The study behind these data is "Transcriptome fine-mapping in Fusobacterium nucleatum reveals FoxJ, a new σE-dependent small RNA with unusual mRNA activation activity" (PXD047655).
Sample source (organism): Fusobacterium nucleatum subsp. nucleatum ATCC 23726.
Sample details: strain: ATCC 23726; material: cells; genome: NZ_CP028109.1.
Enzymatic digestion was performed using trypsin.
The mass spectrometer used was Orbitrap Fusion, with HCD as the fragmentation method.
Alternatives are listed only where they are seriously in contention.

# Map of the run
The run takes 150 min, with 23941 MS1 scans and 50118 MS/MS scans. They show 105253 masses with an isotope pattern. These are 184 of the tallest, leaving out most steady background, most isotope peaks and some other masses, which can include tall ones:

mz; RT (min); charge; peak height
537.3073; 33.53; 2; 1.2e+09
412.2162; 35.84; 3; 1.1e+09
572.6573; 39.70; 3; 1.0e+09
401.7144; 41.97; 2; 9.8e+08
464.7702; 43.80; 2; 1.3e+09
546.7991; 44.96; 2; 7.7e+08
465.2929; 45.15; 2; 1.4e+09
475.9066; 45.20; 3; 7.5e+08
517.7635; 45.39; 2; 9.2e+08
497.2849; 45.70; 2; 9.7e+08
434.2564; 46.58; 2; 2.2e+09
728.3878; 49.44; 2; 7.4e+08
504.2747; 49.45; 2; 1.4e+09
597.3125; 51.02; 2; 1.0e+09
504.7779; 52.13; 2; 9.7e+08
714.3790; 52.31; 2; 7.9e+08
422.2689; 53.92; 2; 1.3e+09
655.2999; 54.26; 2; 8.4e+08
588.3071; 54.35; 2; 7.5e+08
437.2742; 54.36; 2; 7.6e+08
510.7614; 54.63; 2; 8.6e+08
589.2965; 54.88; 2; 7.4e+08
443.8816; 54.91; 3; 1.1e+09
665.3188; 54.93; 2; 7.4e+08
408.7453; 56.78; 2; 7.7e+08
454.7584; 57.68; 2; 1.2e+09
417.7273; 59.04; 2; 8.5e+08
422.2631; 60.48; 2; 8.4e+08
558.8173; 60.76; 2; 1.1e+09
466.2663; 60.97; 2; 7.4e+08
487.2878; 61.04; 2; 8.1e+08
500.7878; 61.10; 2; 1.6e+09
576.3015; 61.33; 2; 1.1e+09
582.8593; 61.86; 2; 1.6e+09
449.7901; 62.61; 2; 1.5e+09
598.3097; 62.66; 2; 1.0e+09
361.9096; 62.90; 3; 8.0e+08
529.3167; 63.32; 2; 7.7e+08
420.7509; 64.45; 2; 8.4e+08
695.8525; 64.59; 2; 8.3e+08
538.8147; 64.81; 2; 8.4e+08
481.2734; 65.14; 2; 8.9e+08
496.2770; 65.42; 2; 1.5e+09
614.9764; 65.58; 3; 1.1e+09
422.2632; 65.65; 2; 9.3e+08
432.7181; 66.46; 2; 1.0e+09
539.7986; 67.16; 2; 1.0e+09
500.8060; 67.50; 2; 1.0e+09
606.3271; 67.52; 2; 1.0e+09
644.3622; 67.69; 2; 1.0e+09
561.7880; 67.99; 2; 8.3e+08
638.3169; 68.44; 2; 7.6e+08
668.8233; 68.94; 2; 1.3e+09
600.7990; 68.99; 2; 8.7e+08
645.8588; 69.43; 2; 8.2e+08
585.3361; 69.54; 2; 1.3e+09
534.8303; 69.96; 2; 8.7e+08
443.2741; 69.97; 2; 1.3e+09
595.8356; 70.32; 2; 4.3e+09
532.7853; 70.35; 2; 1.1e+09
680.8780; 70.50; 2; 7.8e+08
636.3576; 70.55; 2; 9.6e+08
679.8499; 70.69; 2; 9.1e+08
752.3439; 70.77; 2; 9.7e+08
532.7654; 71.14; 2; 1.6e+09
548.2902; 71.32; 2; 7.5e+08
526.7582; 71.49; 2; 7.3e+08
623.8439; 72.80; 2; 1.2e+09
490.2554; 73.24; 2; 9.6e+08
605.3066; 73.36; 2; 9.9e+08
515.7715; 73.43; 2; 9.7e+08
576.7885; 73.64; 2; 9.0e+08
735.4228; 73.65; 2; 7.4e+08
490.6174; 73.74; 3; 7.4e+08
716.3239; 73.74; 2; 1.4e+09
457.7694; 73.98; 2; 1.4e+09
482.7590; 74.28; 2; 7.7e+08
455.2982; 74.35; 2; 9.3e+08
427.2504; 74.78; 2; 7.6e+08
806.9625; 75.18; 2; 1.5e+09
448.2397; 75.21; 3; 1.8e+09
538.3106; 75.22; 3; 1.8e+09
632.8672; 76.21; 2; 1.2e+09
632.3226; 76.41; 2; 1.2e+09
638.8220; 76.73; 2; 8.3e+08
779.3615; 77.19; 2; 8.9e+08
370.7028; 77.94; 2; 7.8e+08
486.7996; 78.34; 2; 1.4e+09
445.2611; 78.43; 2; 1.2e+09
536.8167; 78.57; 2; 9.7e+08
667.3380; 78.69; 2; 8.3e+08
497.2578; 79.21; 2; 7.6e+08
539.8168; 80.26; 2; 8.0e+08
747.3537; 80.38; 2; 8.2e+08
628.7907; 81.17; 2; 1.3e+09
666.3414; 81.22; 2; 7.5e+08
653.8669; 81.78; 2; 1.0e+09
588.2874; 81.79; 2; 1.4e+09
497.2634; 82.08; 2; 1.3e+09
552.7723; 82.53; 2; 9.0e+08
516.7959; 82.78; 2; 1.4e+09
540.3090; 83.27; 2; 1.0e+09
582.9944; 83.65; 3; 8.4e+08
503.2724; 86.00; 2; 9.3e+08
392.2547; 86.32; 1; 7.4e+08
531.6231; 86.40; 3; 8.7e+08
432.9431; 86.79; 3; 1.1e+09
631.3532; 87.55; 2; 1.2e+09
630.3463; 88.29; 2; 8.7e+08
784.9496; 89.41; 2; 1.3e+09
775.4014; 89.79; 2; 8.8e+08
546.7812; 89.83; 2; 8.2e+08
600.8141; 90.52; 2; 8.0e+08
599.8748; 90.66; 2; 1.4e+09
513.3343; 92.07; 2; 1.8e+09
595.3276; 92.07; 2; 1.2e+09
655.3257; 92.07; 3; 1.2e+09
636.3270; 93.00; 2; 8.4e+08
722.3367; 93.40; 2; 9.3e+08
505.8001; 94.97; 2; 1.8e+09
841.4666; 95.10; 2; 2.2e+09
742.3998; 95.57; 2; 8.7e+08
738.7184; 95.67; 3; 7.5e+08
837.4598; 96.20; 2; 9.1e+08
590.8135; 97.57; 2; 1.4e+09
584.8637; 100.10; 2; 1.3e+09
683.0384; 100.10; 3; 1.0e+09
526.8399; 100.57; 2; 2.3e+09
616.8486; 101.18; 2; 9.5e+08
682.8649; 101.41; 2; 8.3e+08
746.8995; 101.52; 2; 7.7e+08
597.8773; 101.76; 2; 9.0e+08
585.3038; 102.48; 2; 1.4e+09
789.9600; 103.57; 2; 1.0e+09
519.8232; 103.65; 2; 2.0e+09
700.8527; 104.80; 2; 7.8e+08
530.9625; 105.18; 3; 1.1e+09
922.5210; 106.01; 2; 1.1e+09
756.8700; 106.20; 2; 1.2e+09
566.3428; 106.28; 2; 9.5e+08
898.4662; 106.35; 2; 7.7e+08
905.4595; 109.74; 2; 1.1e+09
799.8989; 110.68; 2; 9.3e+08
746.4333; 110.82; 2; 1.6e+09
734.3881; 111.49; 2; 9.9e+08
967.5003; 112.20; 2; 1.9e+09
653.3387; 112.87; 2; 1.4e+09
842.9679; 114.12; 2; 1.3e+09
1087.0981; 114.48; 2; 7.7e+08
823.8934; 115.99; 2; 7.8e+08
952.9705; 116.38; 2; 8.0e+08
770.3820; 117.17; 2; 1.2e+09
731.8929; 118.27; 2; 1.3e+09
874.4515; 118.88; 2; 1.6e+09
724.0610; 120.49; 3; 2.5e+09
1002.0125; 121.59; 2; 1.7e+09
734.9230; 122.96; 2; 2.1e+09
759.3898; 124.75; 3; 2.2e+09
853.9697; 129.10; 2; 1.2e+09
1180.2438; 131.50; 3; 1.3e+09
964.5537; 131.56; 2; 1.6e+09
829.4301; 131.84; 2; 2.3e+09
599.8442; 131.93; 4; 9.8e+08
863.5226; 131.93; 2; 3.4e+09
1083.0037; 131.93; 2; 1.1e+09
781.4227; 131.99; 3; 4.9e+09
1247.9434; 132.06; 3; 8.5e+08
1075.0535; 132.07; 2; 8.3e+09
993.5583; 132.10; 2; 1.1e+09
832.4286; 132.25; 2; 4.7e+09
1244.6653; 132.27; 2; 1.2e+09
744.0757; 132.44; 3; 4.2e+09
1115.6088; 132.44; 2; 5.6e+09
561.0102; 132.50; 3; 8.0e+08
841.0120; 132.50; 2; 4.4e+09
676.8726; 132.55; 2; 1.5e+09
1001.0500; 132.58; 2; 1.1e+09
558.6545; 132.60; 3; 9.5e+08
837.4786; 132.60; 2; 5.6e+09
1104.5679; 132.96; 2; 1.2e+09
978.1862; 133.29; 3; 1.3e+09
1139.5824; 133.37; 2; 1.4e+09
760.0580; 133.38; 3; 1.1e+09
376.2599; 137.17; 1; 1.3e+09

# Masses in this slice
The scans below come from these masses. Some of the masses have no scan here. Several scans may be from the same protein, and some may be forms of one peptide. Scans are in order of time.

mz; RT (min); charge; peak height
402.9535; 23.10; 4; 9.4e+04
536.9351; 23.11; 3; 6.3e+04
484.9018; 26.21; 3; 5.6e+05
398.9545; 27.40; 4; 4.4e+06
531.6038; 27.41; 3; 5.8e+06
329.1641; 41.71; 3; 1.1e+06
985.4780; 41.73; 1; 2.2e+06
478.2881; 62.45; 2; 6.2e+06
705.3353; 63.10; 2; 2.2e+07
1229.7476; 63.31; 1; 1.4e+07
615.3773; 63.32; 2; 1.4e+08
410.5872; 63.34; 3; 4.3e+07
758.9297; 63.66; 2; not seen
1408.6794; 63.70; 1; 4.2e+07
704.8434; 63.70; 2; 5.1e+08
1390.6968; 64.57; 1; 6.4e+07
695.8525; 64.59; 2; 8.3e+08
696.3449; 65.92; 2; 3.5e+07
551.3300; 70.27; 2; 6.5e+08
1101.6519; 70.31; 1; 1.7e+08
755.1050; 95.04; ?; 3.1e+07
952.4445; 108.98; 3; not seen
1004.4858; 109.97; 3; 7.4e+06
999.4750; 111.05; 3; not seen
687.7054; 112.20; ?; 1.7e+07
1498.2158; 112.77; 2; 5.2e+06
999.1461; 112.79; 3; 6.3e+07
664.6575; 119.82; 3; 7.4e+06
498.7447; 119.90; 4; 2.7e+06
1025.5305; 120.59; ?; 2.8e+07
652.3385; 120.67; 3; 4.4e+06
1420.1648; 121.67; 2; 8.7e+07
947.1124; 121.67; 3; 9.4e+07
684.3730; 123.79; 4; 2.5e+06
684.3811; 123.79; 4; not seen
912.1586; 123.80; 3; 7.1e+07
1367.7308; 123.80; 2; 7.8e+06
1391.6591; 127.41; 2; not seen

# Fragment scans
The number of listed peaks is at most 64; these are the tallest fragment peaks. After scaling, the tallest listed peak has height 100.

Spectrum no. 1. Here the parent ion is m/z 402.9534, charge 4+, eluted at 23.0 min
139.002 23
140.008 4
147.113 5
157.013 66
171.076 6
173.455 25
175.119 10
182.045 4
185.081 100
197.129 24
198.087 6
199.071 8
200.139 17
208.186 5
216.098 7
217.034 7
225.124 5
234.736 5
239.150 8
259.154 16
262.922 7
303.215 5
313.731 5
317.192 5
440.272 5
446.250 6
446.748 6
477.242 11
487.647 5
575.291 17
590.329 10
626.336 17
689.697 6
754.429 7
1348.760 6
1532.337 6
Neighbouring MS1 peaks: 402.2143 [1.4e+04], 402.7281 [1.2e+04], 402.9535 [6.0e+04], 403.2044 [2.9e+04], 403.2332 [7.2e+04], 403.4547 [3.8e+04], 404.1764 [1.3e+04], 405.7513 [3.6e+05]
Proposed peptide: EIDM(+15.99)NVHKGEHKR
Chance of being right: 0.90
Source protein: glutamate formimidoyltransferase (ftcD, D5RBK0)
Interpreted peaks: 175.119: y1 | 225.124: b2-H2O | 303.215: y2 | 440.272: y3 | 446.250: y7++ | 446.748: y7++ 13C | 626.336: y5 | 754.429: y6

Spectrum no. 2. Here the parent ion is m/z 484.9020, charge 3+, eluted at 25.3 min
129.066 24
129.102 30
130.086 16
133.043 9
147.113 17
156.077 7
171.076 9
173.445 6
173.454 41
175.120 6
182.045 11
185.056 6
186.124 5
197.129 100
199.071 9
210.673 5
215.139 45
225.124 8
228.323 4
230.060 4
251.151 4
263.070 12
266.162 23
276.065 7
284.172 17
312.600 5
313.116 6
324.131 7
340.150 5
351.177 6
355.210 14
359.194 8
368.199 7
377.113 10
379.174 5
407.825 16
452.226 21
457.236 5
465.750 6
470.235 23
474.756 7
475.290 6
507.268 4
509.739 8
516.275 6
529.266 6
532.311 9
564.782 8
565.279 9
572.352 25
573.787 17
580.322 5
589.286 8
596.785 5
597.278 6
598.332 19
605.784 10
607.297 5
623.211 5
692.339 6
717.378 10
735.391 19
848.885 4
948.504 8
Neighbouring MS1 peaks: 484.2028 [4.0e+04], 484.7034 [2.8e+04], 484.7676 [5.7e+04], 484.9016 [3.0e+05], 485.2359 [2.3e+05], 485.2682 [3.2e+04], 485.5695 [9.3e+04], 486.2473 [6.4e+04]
Compared with scan 1, the neutral mass is about 156.10 Da lighter. Moved by the same mass, divided by the ion's charge: that scan's y2 to 147.113 (y1 here), y3 to 284.172 (y2 here), y5 to 470.235 (y4 here), y6 to 598.332 (y5 here), y7++ to 368.199 (y6++ here).
Proposed peptide: EIDM(+15.99)NVHKGEHK
Chance of being right: 0.99
Source protein: glutamate formimidoyltransferase (ftcD, D5RBK0)
Interpreted peaks: 129.102: y1-H2O | 130.086: y1-NH3 | 147.113: y1 | 215.139: a2 | 225.124: b2-H2O | 266.162: y2-H2O | 284.172: y2 | 324.131: internal-GEH | 340.150: b3-H2O | 351.177: internal-NVH | 359.194: y6-H2O++ | 368.199: y6++ | 377.113: internal-DM(+15.99)N | 452.226: y4-H2O | 465.750: y8-H2O++ | 470.235: y4 | 474.756: y8++ | 573.787: y10-CH4SO++ | 580.322: y5-H2O | 596.785: y10-H2O++ | 597.278: y10-NH3++ | 598.332: y5 | 605.784: y10++ | 717.378: y6-H2O | 735.391: y6 | 948.504: y8

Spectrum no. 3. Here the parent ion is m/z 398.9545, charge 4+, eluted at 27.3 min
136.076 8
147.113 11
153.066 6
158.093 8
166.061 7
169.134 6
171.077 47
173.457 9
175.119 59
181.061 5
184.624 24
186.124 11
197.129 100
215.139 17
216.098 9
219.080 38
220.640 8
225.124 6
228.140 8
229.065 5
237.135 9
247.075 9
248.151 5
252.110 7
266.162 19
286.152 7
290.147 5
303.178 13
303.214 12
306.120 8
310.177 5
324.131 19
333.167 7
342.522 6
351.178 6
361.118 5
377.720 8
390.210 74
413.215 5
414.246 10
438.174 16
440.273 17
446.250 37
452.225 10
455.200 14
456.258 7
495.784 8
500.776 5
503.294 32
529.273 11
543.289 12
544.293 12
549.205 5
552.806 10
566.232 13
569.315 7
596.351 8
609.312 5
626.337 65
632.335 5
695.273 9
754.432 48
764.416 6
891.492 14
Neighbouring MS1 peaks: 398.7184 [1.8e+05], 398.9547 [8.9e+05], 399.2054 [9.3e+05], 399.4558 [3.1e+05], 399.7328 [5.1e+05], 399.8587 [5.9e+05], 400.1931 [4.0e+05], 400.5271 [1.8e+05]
Compared with scan 1, this peptide measures about 16.00 Da lighter. Shared peaks include that scan's y1, y2, y3, y5, y6 and y7++.
Proposed peptide: EIDMNVHKGEHKR
Chance of being right: 0.99
Source protein: glutamate formimidoyltransferase (ftcD, D5RBK0)
Interpreted peaks: 158.093: y1-NH3 | 175.119: y1 | 215.139: a2 | 220.640: y3++ | 225.124: b2-H2O | 303.214: y2 | 351.178: internal-NVH | 361.118: internal-DMN | 377.720: y6++ | 440.273: y3 | 446.250: y7++ | 452.225: internal-HKGE | 495.784: y8++ | 544.293: y9-NH3++ | 552.806: y9++ | 569.315: y4 | 609.312: y5-NH3 | 626.337: y5 | 754.432: y6 | 891.492: y7
Likely also present: DAHNQELSQR (3+), giving 303.178: y2 | 324.131: b3 | 390.210: y3 | 438.174: b4 | 503.294: y4 | 566.232: b5 | 632.335: y5 | 695.273: b6

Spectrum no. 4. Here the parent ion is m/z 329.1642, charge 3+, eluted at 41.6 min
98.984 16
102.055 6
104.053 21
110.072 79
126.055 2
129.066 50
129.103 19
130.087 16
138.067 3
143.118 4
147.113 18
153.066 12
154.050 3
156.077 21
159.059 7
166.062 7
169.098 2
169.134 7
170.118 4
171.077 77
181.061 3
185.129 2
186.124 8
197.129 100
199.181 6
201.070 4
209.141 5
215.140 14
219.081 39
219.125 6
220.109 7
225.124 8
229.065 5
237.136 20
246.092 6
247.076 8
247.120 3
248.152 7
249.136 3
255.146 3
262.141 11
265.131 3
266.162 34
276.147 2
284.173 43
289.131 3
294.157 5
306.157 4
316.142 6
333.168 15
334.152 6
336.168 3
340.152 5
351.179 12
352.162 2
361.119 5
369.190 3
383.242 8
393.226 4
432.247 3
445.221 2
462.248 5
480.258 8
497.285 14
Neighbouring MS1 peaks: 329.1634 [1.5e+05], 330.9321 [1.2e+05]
Proposed peptide: EIDMNVHK
Chance of being right: 0.98
Source protein: glutamate formimidoyltransferase (ftcD, D5RBK0)
Interpreted peaks: 102.055: a1 | 104.053: imm M | 110.072: imm H | 129.103: y1-H2O | 130.087: y1-NH3 | 147.113: y1 | 215.140: a2 | 225.124: b2-H2O | 266.162: y2-H2O | 284.173: y2 | 306.157: y5-NH3++ | 340.152: b3-H2O | 351.179: internal-NVH | 361.119: internal-DMN | 383.242: y3 | 480.258: y4-NH3 | 497.285: y4

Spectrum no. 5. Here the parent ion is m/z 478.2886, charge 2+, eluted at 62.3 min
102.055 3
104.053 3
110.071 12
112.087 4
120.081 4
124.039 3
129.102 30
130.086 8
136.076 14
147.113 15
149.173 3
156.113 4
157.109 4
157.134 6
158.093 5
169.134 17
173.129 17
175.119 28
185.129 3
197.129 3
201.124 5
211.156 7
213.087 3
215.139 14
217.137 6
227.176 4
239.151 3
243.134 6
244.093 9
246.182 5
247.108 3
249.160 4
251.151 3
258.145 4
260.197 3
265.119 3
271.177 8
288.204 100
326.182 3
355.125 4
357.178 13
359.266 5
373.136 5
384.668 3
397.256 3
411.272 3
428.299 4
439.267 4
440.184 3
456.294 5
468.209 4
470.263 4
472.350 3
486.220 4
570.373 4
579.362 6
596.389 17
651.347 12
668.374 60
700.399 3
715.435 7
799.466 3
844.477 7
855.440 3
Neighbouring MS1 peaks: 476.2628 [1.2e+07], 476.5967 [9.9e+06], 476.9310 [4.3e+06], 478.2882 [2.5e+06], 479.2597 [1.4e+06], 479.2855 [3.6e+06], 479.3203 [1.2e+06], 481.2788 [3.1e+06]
Proposed peptide: RVSLPDIR
Chance of being right: 0.99
Source protein: glutamate formimidoyltransferase (ftcD, D5RBK0)
Interpreted peaks: 112.087: imm R-NH3 | 157.109: y1-H2O | 158.093: y1-NH3 | 173.129: internal-SL-CO | 175.119: y1 | 201.124: internal-SL | 213.087: internal-PD | 239.151: b2-NH3 | 271.177: y2-NH3 | 288.204: y2 | 326.182: b3-NH3 | 428.299: a4 | 439.267: b4-NH3 | 456.294: b4 | 651.347: b6-NH3 | 668.374: b6 | 700.399: y6 | 799.466: y7

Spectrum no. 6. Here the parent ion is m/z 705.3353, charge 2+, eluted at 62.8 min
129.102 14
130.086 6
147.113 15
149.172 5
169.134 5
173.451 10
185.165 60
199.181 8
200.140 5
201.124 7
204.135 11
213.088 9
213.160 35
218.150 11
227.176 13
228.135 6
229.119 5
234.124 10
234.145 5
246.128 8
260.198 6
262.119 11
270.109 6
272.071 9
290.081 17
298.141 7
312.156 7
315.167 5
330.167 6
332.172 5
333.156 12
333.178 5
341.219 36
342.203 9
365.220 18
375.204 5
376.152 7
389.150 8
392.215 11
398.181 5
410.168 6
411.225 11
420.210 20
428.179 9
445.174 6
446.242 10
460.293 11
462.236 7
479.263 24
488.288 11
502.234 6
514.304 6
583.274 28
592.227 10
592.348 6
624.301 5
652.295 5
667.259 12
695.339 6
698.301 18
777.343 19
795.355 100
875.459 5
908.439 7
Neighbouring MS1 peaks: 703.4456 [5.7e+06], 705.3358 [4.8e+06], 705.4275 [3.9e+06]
Proposed peptide: IVEC(+57.02)IPN(+0.98)YSEGK
Chance of being right: 0.99
Source protein: glutamate formimidoyltransferase (ftcD, D5RBK0)
Interpreted peaks: 129.102: y1-H2O | 130.086: y1-NH3 | 147.113: y1 | 185.165: a2 | 201.124: internal-VE-CO | 204.135: y2 | 213.088: internal-PN(+0.98) | 213.160: b2 | 229.119: internal-VE | 272.071: internal-EC(+57.02)-H2O | 290.081: internal-EC(+57.02) | 315.167: y3-H2O | 333.178: y3 | 342.203: b3 | 376.152: internal-PN(+0.98)Y | 389.150: internal-VEC(+57.02) | 398.181: y7++ | 420.210: y4 | 502.234: b4 | 583.274: y5 | 592.227: internal-PN(+0.98)YSE | 698.301: y6 | 777.343: y7-H2O | 795.355: y7 | 908.439: y8

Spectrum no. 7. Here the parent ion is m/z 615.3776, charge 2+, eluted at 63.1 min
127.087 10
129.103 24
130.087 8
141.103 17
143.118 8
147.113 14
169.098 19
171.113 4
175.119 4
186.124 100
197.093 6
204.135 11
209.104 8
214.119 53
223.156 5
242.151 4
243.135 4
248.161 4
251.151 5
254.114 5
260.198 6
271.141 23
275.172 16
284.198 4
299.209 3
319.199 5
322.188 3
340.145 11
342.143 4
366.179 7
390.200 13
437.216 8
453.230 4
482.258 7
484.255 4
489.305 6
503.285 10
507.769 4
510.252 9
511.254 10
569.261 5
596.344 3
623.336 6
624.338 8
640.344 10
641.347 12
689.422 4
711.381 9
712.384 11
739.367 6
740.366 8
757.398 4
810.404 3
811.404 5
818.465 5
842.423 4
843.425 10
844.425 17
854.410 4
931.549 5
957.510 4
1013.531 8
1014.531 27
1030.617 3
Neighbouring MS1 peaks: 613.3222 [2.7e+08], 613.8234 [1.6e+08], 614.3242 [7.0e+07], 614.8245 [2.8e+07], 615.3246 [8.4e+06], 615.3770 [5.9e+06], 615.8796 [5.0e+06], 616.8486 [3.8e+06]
Proposed peptide: KAVIESIGIATK
Chance of being right: 0.90
Source protein: glutamate formimidoyltransferase (ftcD, D5RBK0)
Interpreted peaks: 129.103: y1-H2O | 130.087: y1-NH3 | 147.113: y1 | 248.161: y2 | 299.209: b3 | 319.199: y3 | 489.305: y5 | 689.422: y7 | 818.465: y8 | 931.549: y9 | 1030.617: y10

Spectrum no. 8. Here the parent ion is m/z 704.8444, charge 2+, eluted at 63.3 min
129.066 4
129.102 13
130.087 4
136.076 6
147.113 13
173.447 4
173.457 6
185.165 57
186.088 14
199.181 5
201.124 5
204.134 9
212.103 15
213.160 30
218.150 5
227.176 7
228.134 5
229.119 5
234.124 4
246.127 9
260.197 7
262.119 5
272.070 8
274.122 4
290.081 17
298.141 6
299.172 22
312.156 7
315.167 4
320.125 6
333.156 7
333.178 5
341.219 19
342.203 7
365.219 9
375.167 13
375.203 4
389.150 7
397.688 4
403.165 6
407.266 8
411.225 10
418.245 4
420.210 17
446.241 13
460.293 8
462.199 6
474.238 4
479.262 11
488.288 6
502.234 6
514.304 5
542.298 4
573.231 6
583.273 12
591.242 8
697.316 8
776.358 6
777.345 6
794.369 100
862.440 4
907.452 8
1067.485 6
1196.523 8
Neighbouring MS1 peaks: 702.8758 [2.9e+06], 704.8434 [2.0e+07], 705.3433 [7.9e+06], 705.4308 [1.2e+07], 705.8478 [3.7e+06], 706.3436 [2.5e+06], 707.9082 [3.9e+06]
Against scan 6, the neutral mass is about 0.98 Da lighter. Shared peaks include that scan's b2, b3, b4, y1, y2, y3, y4 and y5. Moved by the same mass, divided by the ion's charge: scan 6's y6 to 697.316, y7 to 794.369, y7++ to 397.688, y8 to 907.452.
Proposed peptide: IVEC(+57.02)IPNYSEGK
Chance of being right: 0.99
Source protein: glutamate formimidoyltransferase (ftcD, D5RBK0)
Interpreted peaks: 129.102: y1-H2O | 130.087: y1-NH3 | 136.076: imm Y | 147.113: y1 | 185.165: a2 | 201.124: internal-VE-CO | 204.134: y2 | 212.103: internal-PN | 213.160: b2 | 229.119: internal-VE | 246.127: internal-C(+57.02)I-CO | 272.070: internal-EC(+57.02)-H2O | 274.122: internal-C(+57.02)I | 290.081: internal-EC(+57.02) | 315.167: y3-H2O | 333.178: y3 | 342.203: b3 | 375.167: internal-PNY | 389.150: internal-VEC(+57.02) | 397.688: y7++ | 403.165: internal-EC(+57.02)I | 420.210: y4 | 462.199: internal-PNYS | 474.238: a4 | 502.234: b4 | 583.273: y5 | 591.242: internal-PNYSE | 697.316: y6 | 776.358: y7-H2O | 777.345: y7-NH3 | 794.369: y7 | 907.452: y8 | 1067.485: y9 | 1196.523: y10

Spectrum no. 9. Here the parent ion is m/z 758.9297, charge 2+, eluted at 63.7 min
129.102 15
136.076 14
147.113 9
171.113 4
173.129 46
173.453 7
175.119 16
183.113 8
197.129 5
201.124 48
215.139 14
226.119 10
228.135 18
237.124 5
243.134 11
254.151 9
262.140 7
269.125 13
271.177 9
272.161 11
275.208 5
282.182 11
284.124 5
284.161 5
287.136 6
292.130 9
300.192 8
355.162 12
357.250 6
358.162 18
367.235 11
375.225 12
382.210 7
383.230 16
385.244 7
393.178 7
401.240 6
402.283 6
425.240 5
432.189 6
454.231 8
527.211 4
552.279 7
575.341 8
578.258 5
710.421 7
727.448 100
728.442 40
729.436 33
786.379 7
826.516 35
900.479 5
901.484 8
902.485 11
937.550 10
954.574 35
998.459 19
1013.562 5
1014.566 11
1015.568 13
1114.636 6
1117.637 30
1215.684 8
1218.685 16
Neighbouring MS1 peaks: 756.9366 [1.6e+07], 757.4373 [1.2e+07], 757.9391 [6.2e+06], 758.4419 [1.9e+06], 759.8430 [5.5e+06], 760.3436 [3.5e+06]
Proposed peptide: TVVTVLGDPEEVKK with an M+3 precursor
Chance of being right: 0.85
Source protein: glutamate formimidoyltransferase (ftcD, D5RBK0) (or a close relative)
Interpreted peaks: 129.102: y1-H2O | 147.113: y1 | 173.129: a2 | 183.113: b2-H2O | 201.124: b2 | 275.208: y2 | 282.182: b3-H2O | 300.192: b3 | 357.250: y3-NH3 | 383.230: b4-H2O | 401.240: b4

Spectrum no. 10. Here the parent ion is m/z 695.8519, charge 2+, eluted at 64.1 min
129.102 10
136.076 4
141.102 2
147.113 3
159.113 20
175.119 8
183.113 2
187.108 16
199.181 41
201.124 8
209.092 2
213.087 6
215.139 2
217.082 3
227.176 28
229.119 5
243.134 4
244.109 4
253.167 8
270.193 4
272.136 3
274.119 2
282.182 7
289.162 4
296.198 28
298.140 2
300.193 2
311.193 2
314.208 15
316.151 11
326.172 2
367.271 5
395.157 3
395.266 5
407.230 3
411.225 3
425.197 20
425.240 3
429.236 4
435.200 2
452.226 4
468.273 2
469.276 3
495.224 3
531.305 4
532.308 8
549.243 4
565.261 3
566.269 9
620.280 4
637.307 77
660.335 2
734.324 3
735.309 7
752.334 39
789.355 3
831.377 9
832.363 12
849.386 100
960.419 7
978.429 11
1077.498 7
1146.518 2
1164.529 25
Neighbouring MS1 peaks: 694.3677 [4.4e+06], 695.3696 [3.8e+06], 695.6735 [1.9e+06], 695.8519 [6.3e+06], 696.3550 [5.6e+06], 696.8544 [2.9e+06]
Proposed peptide: LLSVEPDANYNR
Chance of being right: 0.99
Source protein: glutamate formimidoyltransferase (ftcD, D5RBK0)
Interpreted peaks: 136.076: imm Y | 159.113: internal-SV-CO | 175.119: y1 | 183.113: internal-LS-H2O | 187.108: internal-SV | 199.181: a2 | 201.124: internal-LS | 213.087: internal-PD | 227.176: b2 | 229.119: internal-VE | 272.136: y2-NH3 | 282.182: internal-LSV-H2O | 289.162: y2 | 296.198: b3-H2O | 298.140: internal-SVE-H2O | 300.193: internal-LSV | 314.208: b3 | 316.151: internal-SVE | 326.172: internal-VEP | 395.266: b4-H2O | 425.197: y7++ | 429.236: internal-LSVE | 435.200: y3-NH3 | 452.226: y3 | 549.243: y4-NH3 | 566.269: y4 | 620.280: y5-NH3 | 637.307: y5 | 734.324: y6-H2O | 735.309: y6-NH3 | 752.334: y6 | 831.377: y7-H2O | 832.363: y7-NH3 | 849.386: y7 | 960.419: y8-H2O | 978.429: y8 | 1077.498: y9 | 1146.518: y10-H2O | 1164.529: y10

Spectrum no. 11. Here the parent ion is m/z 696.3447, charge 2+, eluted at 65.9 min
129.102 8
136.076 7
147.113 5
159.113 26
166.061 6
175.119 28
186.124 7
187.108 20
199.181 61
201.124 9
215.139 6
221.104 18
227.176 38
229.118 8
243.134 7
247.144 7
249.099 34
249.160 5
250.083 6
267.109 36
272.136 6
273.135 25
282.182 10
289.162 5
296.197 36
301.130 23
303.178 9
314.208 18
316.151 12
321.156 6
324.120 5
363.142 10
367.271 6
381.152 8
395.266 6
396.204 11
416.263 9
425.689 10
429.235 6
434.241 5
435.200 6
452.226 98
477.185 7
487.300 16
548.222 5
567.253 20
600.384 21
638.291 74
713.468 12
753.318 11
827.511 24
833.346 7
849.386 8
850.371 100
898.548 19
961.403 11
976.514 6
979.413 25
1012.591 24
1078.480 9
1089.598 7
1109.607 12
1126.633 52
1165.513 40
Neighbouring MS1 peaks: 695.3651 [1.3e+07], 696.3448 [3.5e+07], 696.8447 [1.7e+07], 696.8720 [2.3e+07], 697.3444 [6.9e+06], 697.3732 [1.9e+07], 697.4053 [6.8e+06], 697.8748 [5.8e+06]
Relative to scan 10, this peptide measures about 0.99 Da heavier. Recurring here: that scan's b2, b3, y1, y2 and y3. Moved by the same mass, divided by the ion's charge: scan 10's y4 to 567.253, y5 to 638.291, y6 to 753.318, y7 to 850.371, y7++ to 425.689.
Proposed peptide: LLSVEPDAN(+0.98)YNR
Chance of being right: 0.99
Source protein: glutamate formimidoyltransferase (ftcD, D5RBK0)
Interpreted peaks: 136.076: imm Y | 159.113: internal-SV-CO | 175.119: y1 | 187.108: internal-SV | 199.181: a2 | 201.124: internal-LS | 227.176: b2 | 229.118: internal-VE | 272.136: y2-NH3 | 289.162: y2 | 296.197: b3-H2O | 314.208: b3 | 316.151: internal-SVE | 395.266: b4-H2O | 425.689: y7++ | 429.235: internal-LSVE | 435.200: y3-NH3 | 452.226: y3 | 567.253: y4 | 638.291: y5 | 753.318: y6 | 833.346: y7-NH3 | 850.371: y7 | 961.403: y8-H2O | 979.413: y8 | 1078.480: y9 | 1165.513: y10

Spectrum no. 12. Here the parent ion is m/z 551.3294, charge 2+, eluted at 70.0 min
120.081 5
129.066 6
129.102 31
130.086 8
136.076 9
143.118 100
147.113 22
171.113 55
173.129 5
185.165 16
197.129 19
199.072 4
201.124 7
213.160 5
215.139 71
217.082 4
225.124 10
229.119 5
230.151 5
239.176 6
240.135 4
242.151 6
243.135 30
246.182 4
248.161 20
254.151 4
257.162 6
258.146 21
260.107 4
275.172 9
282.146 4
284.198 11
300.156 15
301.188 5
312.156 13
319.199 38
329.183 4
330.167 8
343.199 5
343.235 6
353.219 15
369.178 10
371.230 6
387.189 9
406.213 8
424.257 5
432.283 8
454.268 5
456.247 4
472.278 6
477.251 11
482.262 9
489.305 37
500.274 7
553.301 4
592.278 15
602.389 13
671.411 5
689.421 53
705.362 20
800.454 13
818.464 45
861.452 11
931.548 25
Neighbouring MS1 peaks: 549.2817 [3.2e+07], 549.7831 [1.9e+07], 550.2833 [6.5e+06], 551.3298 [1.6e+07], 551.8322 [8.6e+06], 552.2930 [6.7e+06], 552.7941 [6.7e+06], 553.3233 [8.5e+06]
Relative to scan 7, the neutral mass is about 128.10 Da lighter. Recurring here: scan 7's y1, y2, y3, y5, y7, y8 and y9. Shifted by that mass: scan 7's b3 to 171.113 (b2 here).
Proposed peptide: AVIESIGIATK
Chance of being right: 0.99
Source protein: glutamate formimidoyltransferase (ftcD, D5RBK0)
Interpreted peaks: 129.102: y1-H2O | 130.086: y1-NH3 | 143.118: a2 | 147.113: y1 | 171.113: b2 | 173.129: internal-SI-CO | 185.165: internal-VI-CO | 199.072: internal-ES-H2O | 201.124: internal-SI | 213.160: internal-VI | 217.082: internal-ES | 230.151: y2-H2O | 240.135: internal-SIG-H2O | 242.151: internal-GIA | 248.161: y2 | 258.146: internal-SIG | 284.198: b3 | 301.188: y3-H2O | 312.156: internal-IES-H2O | 319.199: y3 | 330.167: internal-IES | 343.199: internal-GIAT | 371.230: internal-SIGI | 387.189: internal-ESIG | 432.283: y4 | 472.278: y5-NH3 | 482.262: b5-H2O | 489.305: y5 | 500.274: b5 | 602.389: y6 | 671.411: y7-H2O | 689.421: y7 | 800.454: y8-H2O | 818.464: y8 | 931.548: y9
Likely also present: EIGVIDAMQK (2+), giving 243.135: b2 | 275.172: y2 | 300.156: b3 | 406.213: y3 | 477.251: y4 | 592.278: y5 | 705.362: y6 | 861.452: y8

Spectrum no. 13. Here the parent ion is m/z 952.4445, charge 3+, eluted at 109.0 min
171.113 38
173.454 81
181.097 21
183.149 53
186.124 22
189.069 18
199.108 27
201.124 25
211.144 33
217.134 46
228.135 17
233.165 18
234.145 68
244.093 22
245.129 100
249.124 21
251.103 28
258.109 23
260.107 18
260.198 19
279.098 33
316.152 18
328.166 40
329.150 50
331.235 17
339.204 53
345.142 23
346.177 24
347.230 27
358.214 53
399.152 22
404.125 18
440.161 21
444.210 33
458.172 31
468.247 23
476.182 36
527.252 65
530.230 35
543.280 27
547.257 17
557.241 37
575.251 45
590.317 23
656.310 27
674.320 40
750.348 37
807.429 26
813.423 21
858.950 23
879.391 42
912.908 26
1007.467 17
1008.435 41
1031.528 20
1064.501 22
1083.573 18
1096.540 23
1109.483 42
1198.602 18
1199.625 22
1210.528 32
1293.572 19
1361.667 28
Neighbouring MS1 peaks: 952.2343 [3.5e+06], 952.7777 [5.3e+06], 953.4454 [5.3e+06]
Proposed peptide: MGATDVVPFLPIQEM(+15.99)TTEEC(+57.02)NEISK
Chance of being right: 0.99
Source protein: glutamate formimidoyltransferase (ftcD, D5RBK0)
Interpreted peaks: 189.069: b2 | 234.145: y2 | 260.107: b3 | 316.152: internal-TDV | 339.204: internal-PIQ | 345.142: internal-GATD | 347.230: y3 | 358.214: internal-PFL | 404.125: internal-EC(+57.02)N | 444.210: internal-NEIS | 458.172: b5-H2O | 468.247: internal-PIQE | 476.182: b5 | 547.257: a6 | 557.241: b6-H2O | 575.251: b6 | 590.317: y5 | 656.310: b7-H2O | 674.320: b7 | 750.348: y6 | 879.391: y7 | 912.908: y15++ | 1008.435: y8 | 1031.528: b10 | 1109.483: y9 | 1210.528: y10 | 1293.572: y11-CH4SO

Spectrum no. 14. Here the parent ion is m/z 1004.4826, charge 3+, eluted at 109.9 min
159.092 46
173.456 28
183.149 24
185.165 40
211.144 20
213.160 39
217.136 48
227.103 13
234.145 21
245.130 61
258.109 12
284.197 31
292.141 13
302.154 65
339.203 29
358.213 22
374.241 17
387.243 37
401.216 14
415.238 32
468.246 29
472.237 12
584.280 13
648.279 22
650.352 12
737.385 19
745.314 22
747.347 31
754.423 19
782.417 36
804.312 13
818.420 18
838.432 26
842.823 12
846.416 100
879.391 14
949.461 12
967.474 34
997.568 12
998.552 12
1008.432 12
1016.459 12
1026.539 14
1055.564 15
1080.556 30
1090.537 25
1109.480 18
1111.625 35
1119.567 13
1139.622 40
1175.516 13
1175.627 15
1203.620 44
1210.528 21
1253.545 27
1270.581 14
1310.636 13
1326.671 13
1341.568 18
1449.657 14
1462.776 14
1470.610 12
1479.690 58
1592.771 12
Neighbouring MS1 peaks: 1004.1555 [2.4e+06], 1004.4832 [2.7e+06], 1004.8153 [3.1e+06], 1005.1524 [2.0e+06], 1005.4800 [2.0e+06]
Relative to scan 13, the neutral mass is about 156.11 Da heavier. Shared peaks include that scan's y2, y7, y8, y9 and y10.
Proposed peptide: RM(+15.99)GATDVVPFLPIQEMTTEEC(+57.02)NEISK
Chance of being right: 0.99
Source protein: glutamate formimidoyltransferase (ftcD, D5RBK0)
Interpreted peaks: 234.145: y2 | 339.203: internal-PIQ | 358.213: internal-PFL | 468.246: internal-PIQE | 472.237: b9++ | 584.280: b6-CH4SO | 648.279: b6 | 747.347: b7 | 782.417: b8-CH4SO | 818.420: a8 | 846.416: b8 | 879.391: y7 | 1008.432: y8 | 1026.539: b10-CH4SO | 1090.537: b10 | 1109.480: y9 | 1139.622: b11-CH4SO | 1175.627: a11 | 1203.620: b11 | 1210.528: y10 | 1341.568: y11 | 1470.610: y12
Likely also present: MIGILPEMTESEIVESTK (2+), giving 245.130: b2 | 302.154: b3 | 415.238: b4 | 754.423: b7 | 1479.690: y13 | 1592.771: y14

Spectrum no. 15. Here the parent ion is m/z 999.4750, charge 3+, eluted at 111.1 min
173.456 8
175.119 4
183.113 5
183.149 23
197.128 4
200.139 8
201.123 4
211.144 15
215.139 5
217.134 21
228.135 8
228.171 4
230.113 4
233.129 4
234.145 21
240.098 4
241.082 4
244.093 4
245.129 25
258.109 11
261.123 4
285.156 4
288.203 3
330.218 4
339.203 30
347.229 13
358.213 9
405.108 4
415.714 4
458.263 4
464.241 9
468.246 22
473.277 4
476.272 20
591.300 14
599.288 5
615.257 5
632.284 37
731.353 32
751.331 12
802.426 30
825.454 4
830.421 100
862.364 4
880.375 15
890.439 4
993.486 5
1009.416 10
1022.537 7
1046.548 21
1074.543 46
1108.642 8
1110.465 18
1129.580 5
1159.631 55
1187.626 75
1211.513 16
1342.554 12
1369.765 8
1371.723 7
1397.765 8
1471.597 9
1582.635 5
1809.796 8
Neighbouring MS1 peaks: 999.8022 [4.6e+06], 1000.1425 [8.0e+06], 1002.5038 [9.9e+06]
Proposed peptide: RMGATDVVPFLPIQEMTTEEC(+57.02)N(+0.98)EISK
Chance of being right: 0.99
Source protein: glutamate formimidoyltransferase (ftcD, D5RBK0)
Interpreted peaks: 183.113: internal-IS-H2O | 183.149: internal-LP-CO | 197.128: internal-VP | 201.123: internal-IS | 211.144: internal-LP | 217.134: internal-PF-CO | 230.113: internal-GAT | 234.145: y2 | 240.098: internal-QE-H2O | 245.129: internal-PF | 258.109: internal-QE | 339.203: internal-PIQ | 347.229: y3 | 358.213: internal-PFL | 405.108: internal-EC(+57.02)N(+0.98) | 415.714: b8++ | 458.263: y4-H2O | 464.241: b9++ | 468.246: internal-PIQE | 476.272: y4 | 591.300: y5 | 599.288: internal-PIQEM | 615.257: b6-NH3 | 632.284: b6 | 731.353: b7 | 751.331: y6 | 802.426: a8 | 830.421: b8 | 862.364: y7-H2O | 880.375: y7 | 1009.416: y8 | 1046.548: a10 | 1074.543: b10 | 1110.465: y9 | 1159.631: a11 | 1187.626: b11 | 1211.513: y10 | 1342.554: y11 | 1369.765: a13 | 1397.765: b13 | 1471.597: y12 | 1582.635: y13-NH3 | 1809.796: y15

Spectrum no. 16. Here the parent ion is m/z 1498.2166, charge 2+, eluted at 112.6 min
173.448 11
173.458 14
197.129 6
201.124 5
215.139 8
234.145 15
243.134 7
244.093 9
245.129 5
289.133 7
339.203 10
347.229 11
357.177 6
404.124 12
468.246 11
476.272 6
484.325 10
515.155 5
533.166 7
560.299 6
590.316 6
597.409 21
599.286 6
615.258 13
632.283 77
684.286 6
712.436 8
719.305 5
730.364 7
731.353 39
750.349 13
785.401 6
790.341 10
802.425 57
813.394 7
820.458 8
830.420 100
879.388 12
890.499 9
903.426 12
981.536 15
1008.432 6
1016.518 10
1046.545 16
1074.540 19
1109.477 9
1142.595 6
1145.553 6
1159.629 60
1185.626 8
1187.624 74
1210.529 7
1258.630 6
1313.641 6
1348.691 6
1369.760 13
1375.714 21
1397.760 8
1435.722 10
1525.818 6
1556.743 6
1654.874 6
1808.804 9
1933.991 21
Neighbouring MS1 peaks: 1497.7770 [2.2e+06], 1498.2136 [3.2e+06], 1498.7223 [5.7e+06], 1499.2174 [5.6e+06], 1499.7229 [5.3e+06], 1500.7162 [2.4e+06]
Compared with scan 15, the neutral mass is about 0.98 Da lighter. The peaks in common include scan 15's b7, b8, b10, b11, b13, y2, y3 and y4. Shifted by that mass: scan 15's y5 to 590.316, y6 to 750.349, y7 to 879.388, y8 to 1008.432, y9 to 1109.477.
Proposed peptide: RMGATDVVPFLPIQEMTTEEC(+57.02)NEISK
Chance of being right: 0.99
Source protein: glutamate formimidoyltransferase (ftcD, D5RBK0)
Interpreted peaks: 197.129: internal-VP | 201.124: internal-IS | 215.139: internal-EI-CO | 234.145: y2 | 243.134: internal-EI | 244.093: internal-NE | 245.129: internal-PF | 339.203: internal-PIQ | 347.229: y3 | 357.177: internal-NEI | 404.124: internal-EC(+57.02)N | 468.246: internal-PIQE | 476.272: y4 | 533.166: internal-EEC(+57.02)N | 590.316: y5 | 599.286: internal-PIQEM | 615.258: b6-NH3 | 632.283: b6 | 731.353: b7 | 750.349: y6 | 802.425: a8 | 813.394: b8-NH3 | 830.420: b8 | 879.388: y7 | 1008.432: y8 | 1046.545: a10 | 1074.540: b10 | 1109.477: y9 | 1159.629: a11 | 1187.624: b11 | 1210.529: y10 | 1369.760: a13 | 1397.760: b13 | 1525.818: b14 | 1654.874: b15 | 1808.804: y15

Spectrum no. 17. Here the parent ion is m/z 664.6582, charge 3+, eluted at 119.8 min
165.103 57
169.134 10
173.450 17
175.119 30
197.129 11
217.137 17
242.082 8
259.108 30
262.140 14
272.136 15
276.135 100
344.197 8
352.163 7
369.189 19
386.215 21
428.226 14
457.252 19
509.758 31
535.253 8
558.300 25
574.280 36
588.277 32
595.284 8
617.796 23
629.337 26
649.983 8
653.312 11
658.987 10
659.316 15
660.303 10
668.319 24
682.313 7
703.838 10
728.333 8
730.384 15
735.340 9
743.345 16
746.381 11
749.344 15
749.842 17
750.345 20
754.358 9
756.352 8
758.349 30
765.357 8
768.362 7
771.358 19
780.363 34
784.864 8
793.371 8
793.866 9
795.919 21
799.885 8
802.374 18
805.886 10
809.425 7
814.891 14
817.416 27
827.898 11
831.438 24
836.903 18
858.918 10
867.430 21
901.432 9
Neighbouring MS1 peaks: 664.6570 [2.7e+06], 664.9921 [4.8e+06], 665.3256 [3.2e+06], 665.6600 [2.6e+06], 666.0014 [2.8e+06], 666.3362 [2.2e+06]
Proposed peptide: FQLPVFLYESTATAPNR, carrying a calcium ion in place of two protons (+37.947 Da) at an undetermined site
Chance of being right: 0.90
Source protein: glutamate formimidoyltransferase (ftcD, D5RBK0)
Interpreted peaks: 175.119: y1 | 259.108: b2-NH3 | 272.136: y2-NH3 | 276.135: b2 | 344.197: internal-PVF | 369.189: y3-NH3 | 386.215: y3 | 457.252: y4 | 535.253: y14+++ | 558.300: y5 | 629.337: y6 | 658.987: parent-NH3+++ | 659.316: parent-NH3+++ 13C | 730.384: y7 | 793.371: y14-H2O++ | 793.866: y14-NH3++ | 802.374: y14++ | 817.416: y8 | 858.918: y15++

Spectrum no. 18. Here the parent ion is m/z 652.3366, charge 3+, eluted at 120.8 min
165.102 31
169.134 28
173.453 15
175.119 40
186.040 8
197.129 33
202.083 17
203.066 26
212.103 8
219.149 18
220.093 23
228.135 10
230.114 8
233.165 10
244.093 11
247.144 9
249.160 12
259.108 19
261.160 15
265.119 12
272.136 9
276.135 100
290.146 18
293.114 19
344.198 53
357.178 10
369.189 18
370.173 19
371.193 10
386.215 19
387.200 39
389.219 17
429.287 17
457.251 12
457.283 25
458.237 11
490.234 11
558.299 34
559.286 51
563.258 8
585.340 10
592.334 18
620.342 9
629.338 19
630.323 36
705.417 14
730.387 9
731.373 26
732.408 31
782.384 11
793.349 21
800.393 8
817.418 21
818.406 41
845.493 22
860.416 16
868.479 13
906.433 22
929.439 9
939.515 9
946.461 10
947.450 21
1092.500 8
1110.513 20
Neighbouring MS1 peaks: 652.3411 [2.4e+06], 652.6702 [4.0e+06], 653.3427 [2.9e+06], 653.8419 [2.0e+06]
Proposed peptide: FQLPVFLYESTATAPN(+0.98)R
Chance of being right: 0.98
Source protein: glutamate formimidoyltransferase (ftcD, D5RBK0)
Interpreted peaks: 169.134: internal-PV-CO | 175.119: y1 | 197.129: internal-PV | 219.149: internal-VF-CO | 233.165: internal-FL-CO | 247.144: internal-VF | 259.108: b2-NH3 | 261.160: internal-FL | 265.119: internal-YE-CO | 272.136: y2-H2O | 276.135: b2 | 290.146: y2 | 293.114: internal-YE | 344.198: internal-PVF | 369.189: y3-H2O | 370.173: y3-NH3 | 387.200: y3 | 389.219: b3 | 457.283: internal-LPVF | 458.237: y4 | 559.286: y5 | 585.340: b5 | 620.342: internal-PVFLY | 630.323: y6 | 731.373: y7 | 732.408: b6 | 800.393: y8-H2O | 818.406: y8 | 845.493: b7 | 929.439: y9-H2O | 947.450: y9 | 1092.500: y10-H2O | 1110.513: y10

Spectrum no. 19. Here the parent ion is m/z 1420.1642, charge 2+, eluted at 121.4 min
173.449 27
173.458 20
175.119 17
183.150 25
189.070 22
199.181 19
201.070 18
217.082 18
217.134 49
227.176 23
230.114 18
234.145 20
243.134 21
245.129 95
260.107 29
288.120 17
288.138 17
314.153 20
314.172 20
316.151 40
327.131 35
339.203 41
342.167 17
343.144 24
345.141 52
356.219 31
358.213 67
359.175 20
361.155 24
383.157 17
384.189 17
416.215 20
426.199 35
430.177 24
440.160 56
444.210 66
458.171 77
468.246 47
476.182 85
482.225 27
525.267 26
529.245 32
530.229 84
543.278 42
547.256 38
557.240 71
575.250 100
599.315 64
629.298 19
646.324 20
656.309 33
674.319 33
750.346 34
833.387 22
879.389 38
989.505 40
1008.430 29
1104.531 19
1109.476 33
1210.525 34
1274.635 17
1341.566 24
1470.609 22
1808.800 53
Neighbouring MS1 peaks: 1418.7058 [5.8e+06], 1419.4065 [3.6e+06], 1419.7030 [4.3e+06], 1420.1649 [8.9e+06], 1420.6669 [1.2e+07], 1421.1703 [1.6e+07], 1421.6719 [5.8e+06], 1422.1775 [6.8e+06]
Against scan 13, the neutral mass is about 16.00 Da lighter. The peaks in common include that scan's b6, b7, y2, y6, y7, y8, y9 and y10.
Proposed peptide: MGATDVVPFLPIQEMTTEEC(+57.02)NEISK
Chance of being right: 0.99
Source protein: glutamate formimidoyltransferase (ftcD, D5RBK0)
Interpreted peaks: 189.070: b2 | 230.114: internal-GAT | 234.145: y2 | 260.107: b3 | 288.120: internal-ATD | 314.172: internal-DVV | 316.151: internal-TDV | 339.203: internal-PIQ | 343.144: b4-H2O | 345.141: internal-GATD | 358.213: internal-PFL | 361.155: b4 | 444.210: internal-NEIS | 458.171: b5-H2O | 468.246: internal-PIQE | 476.182: b5 | 547.256: a6 | 557.240: b6-H2O | 575.250: b6 | 646.324: a7 | 656.309: b7-H2O | 674.319: b7 | 750.346: y6 | 879.389: y7 | 1008.430: y8 | 1109.476: y9 | 1210.525: y10 | 1341.566: y11 | 1470.609: y12 | 1808.800: y15

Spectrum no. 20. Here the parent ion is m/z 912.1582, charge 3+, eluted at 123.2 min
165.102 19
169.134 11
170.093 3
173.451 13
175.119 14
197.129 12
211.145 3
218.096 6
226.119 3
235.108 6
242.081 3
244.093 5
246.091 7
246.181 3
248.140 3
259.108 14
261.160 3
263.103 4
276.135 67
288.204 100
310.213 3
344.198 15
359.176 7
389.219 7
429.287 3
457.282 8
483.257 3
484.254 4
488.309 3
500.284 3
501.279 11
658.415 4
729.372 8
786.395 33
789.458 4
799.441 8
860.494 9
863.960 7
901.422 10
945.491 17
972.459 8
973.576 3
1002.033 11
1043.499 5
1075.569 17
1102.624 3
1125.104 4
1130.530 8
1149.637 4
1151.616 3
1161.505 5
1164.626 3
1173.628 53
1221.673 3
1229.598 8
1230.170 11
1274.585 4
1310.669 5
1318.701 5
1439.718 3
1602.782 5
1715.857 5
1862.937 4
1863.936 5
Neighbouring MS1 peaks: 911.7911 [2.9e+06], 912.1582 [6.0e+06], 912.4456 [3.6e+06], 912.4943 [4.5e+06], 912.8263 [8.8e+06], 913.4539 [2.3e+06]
Against scan 17, this peptide measures about 742.50 Da heavier. Shared peaks include that scan's b2 and y1. Shifted by that mass, divided by the ion's charge: scan 17's y14++ to 1173.628 (y21++ here), y15++ to 1230.170 (y22++ here).
Proposed peptide: FQLPVFLYESTATAPNRVSLPDIR
Chance of being right: 0.90
Source protein: glutamate formimidoyltransferase (ftcD, D5RBK0)
Interpreted peaks: 169.134: internal-PV-CO | 175.119: y1 | 197.129: internal-PV | 211.145: internal-LP | 248.140: a2 | 259.108: b2-NH3 | 261.160: internal-FL | 276.135: b2 | 288.204: y2 | 310.213: internal-LPV | 344.198: internal-PVF | 389.219: b3 | 457.282: internal-LPVF | 483.257: y4-NH3 | 500.284: y4 | 799.441: y15++ | 863.960: y16++ | 945.491: y17++ | 1002.033: y18++ | 1075.569: y19++ | 1125.104: y20++ | 1149.637: y10-NH3 | 1164.626: y21-H2O++ | 1173.628: y21++ | 1230.170: y22++

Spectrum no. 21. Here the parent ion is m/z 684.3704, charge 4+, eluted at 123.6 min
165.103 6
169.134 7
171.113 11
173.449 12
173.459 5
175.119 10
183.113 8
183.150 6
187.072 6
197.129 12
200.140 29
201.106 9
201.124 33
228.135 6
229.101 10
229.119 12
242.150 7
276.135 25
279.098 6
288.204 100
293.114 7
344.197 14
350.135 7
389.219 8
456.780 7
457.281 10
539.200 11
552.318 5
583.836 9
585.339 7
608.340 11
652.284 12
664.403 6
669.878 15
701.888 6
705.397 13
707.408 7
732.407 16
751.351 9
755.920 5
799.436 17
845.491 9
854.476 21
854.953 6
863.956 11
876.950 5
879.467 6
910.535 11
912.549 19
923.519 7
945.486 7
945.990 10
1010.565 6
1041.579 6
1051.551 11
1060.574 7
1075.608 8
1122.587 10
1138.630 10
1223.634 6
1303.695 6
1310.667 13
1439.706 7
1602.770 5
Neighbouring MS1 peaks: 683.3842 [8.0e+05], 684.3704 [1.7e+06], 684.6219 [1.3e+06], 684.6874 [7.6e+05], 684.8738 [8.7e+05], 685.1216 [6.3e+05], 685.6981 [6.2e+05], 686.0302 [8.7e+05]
Same neutral mass as scan 20, in a different charge state and at about the same time. Recurring here: that scan's b2, b3, y1, y2, y15++, y16++ and y17++.
Proposed peptide: FQLPVFLYESTATAPNRVSLPDIR
Chance of being right: 0.99
Source protein: glutamate formimidoyltransferase (ftcD, D5RBK0)
Interpreted peaks: 175.119: y1 | 276.135: b2 | 288.204: y2 | 344.197: internal-PVF | 389.219: b3 | 457.281: internal-LPVF | 583.836: y10++ | 585.339: b5 | 669.878: y12++ | 705.397: y13++ | 732.407: b6 | 755.920: y14++ | 799.436: y15++ | 845.491: b7 | 854.953: y16-H2O++ | 863.956: y16++ | 945.486: y17++ | 945.990: y17++ 13C

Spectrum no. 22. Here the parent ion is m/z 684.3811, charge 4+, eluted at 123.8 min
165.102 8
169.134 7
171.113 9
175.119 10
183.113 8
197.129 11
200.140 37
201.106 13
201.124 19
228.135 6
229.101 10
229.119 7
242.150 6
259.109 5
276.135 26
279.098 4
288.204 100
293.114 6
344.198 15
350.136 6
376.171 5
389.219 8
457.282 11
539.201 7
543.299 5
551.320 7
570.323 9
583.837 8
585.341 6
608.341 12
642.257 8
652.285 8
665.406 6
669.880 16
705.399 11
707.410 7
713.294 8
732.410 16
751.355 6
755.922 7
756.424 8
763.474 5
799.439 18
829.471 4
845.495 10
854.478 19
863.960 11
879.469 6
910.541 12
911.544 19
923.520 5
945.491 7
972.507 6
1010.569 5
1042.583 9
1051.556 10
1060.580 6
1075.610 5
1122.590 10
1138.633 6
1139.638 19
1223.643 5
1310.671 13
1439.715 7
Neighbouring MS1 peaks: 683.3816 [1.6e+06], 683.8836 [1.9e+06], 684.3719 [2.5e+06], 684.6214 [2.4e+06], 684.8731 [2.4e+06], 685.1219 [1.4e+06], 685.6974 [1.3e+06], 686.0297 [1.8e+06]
Proposed peptide: FKLPVFLYESTATAPNRVSLPDIR
Chance of being right: 0.90
Source protein: a variant or close relative of glutamate formimidoyltransferase (ftcD, D5RBK0)
Interpreted peaks: 175.119: y1 | 288.204: y2 | 344.198: internal-PVF | 457.282: internal-LPVF | 583.837: y10++ | 669.880: y12++ | 705.399: y13++ | 755.922: y14++ | 756.424: y14++ 13C | 799.439: y15++ | 863.960: y16++ | 945.491: y17++

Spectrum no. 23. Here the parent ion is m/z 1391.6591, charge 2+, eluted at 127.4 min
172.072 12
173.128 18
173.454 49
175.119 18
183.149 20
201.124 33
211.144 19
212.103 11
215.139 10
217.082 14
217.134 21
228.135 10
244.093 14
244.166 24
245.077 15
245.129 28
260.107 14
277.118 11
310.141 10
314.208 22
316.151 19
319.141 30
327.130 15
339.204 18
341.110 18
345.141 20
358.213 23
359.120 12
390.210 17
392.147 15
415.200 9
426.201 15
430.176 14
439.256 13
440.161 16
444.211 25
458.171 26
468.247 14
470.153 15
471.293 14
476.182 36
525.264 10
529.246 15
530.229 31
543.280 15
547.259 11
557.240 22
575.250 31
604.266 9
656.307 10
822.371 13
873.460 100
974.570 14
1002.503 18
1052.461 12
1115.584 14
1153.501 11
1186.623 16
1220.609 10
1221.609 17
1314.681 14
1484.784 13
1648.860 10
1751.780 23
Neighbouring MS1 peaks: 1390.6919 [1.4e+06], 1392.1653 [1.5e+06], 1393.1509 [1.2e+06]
Against scan 19, the neutral mass is about 57.01 Da lighter. The peaks in common include scan 19's b3, b5 and b6. Shifted by that mass: that scan's y7 to 822.371, y9 to 1052.461, y10 to 1153.501, y15 to 1751.780.
Proposed peptide: MGATDVVPFLPIQEMTTEECNEISK
Chance of being right: 0.90
Source protein: glutamate formimidoyltransferase (ftcD, D5RBK0)
Interpreted peaks: 260.107: b3 | 458.171: b5-H2O | 476.182: b5 | 547.259: a6 | 557.240: b6-H2O | 575.250: b6 | 656.307: b7-H2O | 822.371: y7 | 1052.461: y9 | 1153.501: y10 | 1751.780: y15

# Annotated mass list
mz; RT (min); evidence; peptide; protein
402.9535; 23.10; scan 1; EIDM(+15.99)NVHKGEHKR; ftcD
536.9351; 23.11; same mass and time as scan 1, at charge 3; EIDM(+15.99)NVHKGEHKR; ftcD
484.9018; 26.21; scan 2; EIDM(+15.99)NVHKGEHK; ftcD
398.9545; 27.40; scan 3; EIDMNVHKGEHKR; ftcD
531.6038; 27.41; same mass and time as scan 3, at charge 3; EIDMNVHKGEHKR; ftcD
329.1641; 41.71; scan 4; EIDMNVHK; ftcD
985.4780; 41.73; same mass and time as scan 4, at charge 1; EIDMNVHK; ftcD
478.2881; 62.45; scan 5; RVSLPDIR; ftcD
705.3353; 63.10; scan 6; IVEC(+57.02)IPN(+0.98)YSEGK; ftcD
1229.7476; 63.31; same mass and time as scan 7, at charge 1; KAVIESIGIATK; ftcD
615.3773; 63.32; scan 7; KAVIESIGIATK; ftcD
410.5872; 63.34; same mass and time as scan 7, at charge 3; KAVIESIGIATK; ftcD
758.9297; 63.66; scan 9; TVVTVLGDPEEVKK with an M+3 precursor; ftcD (or a close relative)
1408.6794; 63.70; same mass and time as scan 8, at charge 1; IVEC(+57.02)IPNYSEGK; ftcD
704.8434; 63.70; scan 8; IVEC(+57.02)IPNYSEGK; ftcD
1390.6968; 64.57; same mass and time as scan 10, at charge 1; LLSVEPDANYNR; ftcD
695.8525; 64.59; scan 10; LLSVEPDANYNR; ftcD
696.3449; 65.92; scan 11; LLSVEPDAN(+0.98)YNR; ftcD
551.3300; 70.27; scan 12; AVIESIGIATK; ftcD
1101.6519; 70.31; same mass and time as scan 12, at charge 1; AVIESIGIATK; ftcD
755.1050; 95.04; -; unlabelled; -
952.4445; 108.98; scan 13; MGATDVVPFLPIQEM(+15.99)TTEEC(+57.02)NEISK; ftcD
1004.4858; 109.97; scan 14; RM(+15.99)GATDVVPFLPIQEMTTEEC(+57.02)NEISK; ftcD
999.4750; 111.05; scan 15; RMGATDVVPFLPIQEMTTEEC(+57.02)N(+0.98)EISK; ftcD
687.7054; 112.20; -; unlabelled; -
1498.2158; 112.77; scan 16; RMGATDVVPFLPIQEMTTEEC(+57.02)NEISK; ftcD
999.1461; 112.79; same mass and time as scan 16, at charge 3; RMGATDVVPFLPIQEMTTEEC(+57.02)NEISK; ftcD
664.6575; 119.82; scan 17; FQLPVFLYESTATAPNR, carrying a calcium ion in place of two protons (+37.947 Da) at an undetermined site; ftcD
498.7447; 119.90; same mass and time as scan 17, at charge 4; FQLPVFLYESTATAPNR with a calcium ion in place of two protons (+37.947 Da); the site is not settled; ftcD
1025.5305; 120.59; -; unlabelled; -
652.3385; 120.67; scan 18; FQLPVFLYESTATAPN(+0.98)R; ftcD
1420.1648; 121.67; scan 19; MGATDVVPFLPIQEMTTEEC(+57.02)NEISK; ftcD
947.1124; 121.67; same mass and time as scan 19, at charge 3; MGATDVVPFLPIQEMTTEEC(+57.02)NEISK; ftcD
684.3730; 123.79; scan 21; FQLPVFLYESTATAPNRVSLPDIR; ftcD
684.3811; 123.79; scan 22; FKLPVFLYESTATAPNRVSLPDIR; a variant or close relative of ftcD
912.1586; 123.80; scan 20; FQLPVFLYESTATAPNRVSLPDIR; ftcD
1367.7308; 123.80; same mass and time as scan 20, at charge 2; FQLPVFLYESTATAPNRVSLPDIR; ftcD
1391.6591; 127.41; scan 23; MGATDVVPFLPIQEMTTEECNEISK; ftcD

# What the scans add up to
- Scans 1, 2, 3, 4, 5, 6, 7, 8, 9, 10, 11, 12, 13, 14, 15, 16, 17, 18, 19, 20, 21, 22 and 23: 14 peptides of glutamate formimidoyltransferase (ftcD, D5RBK0) or of its close relatives.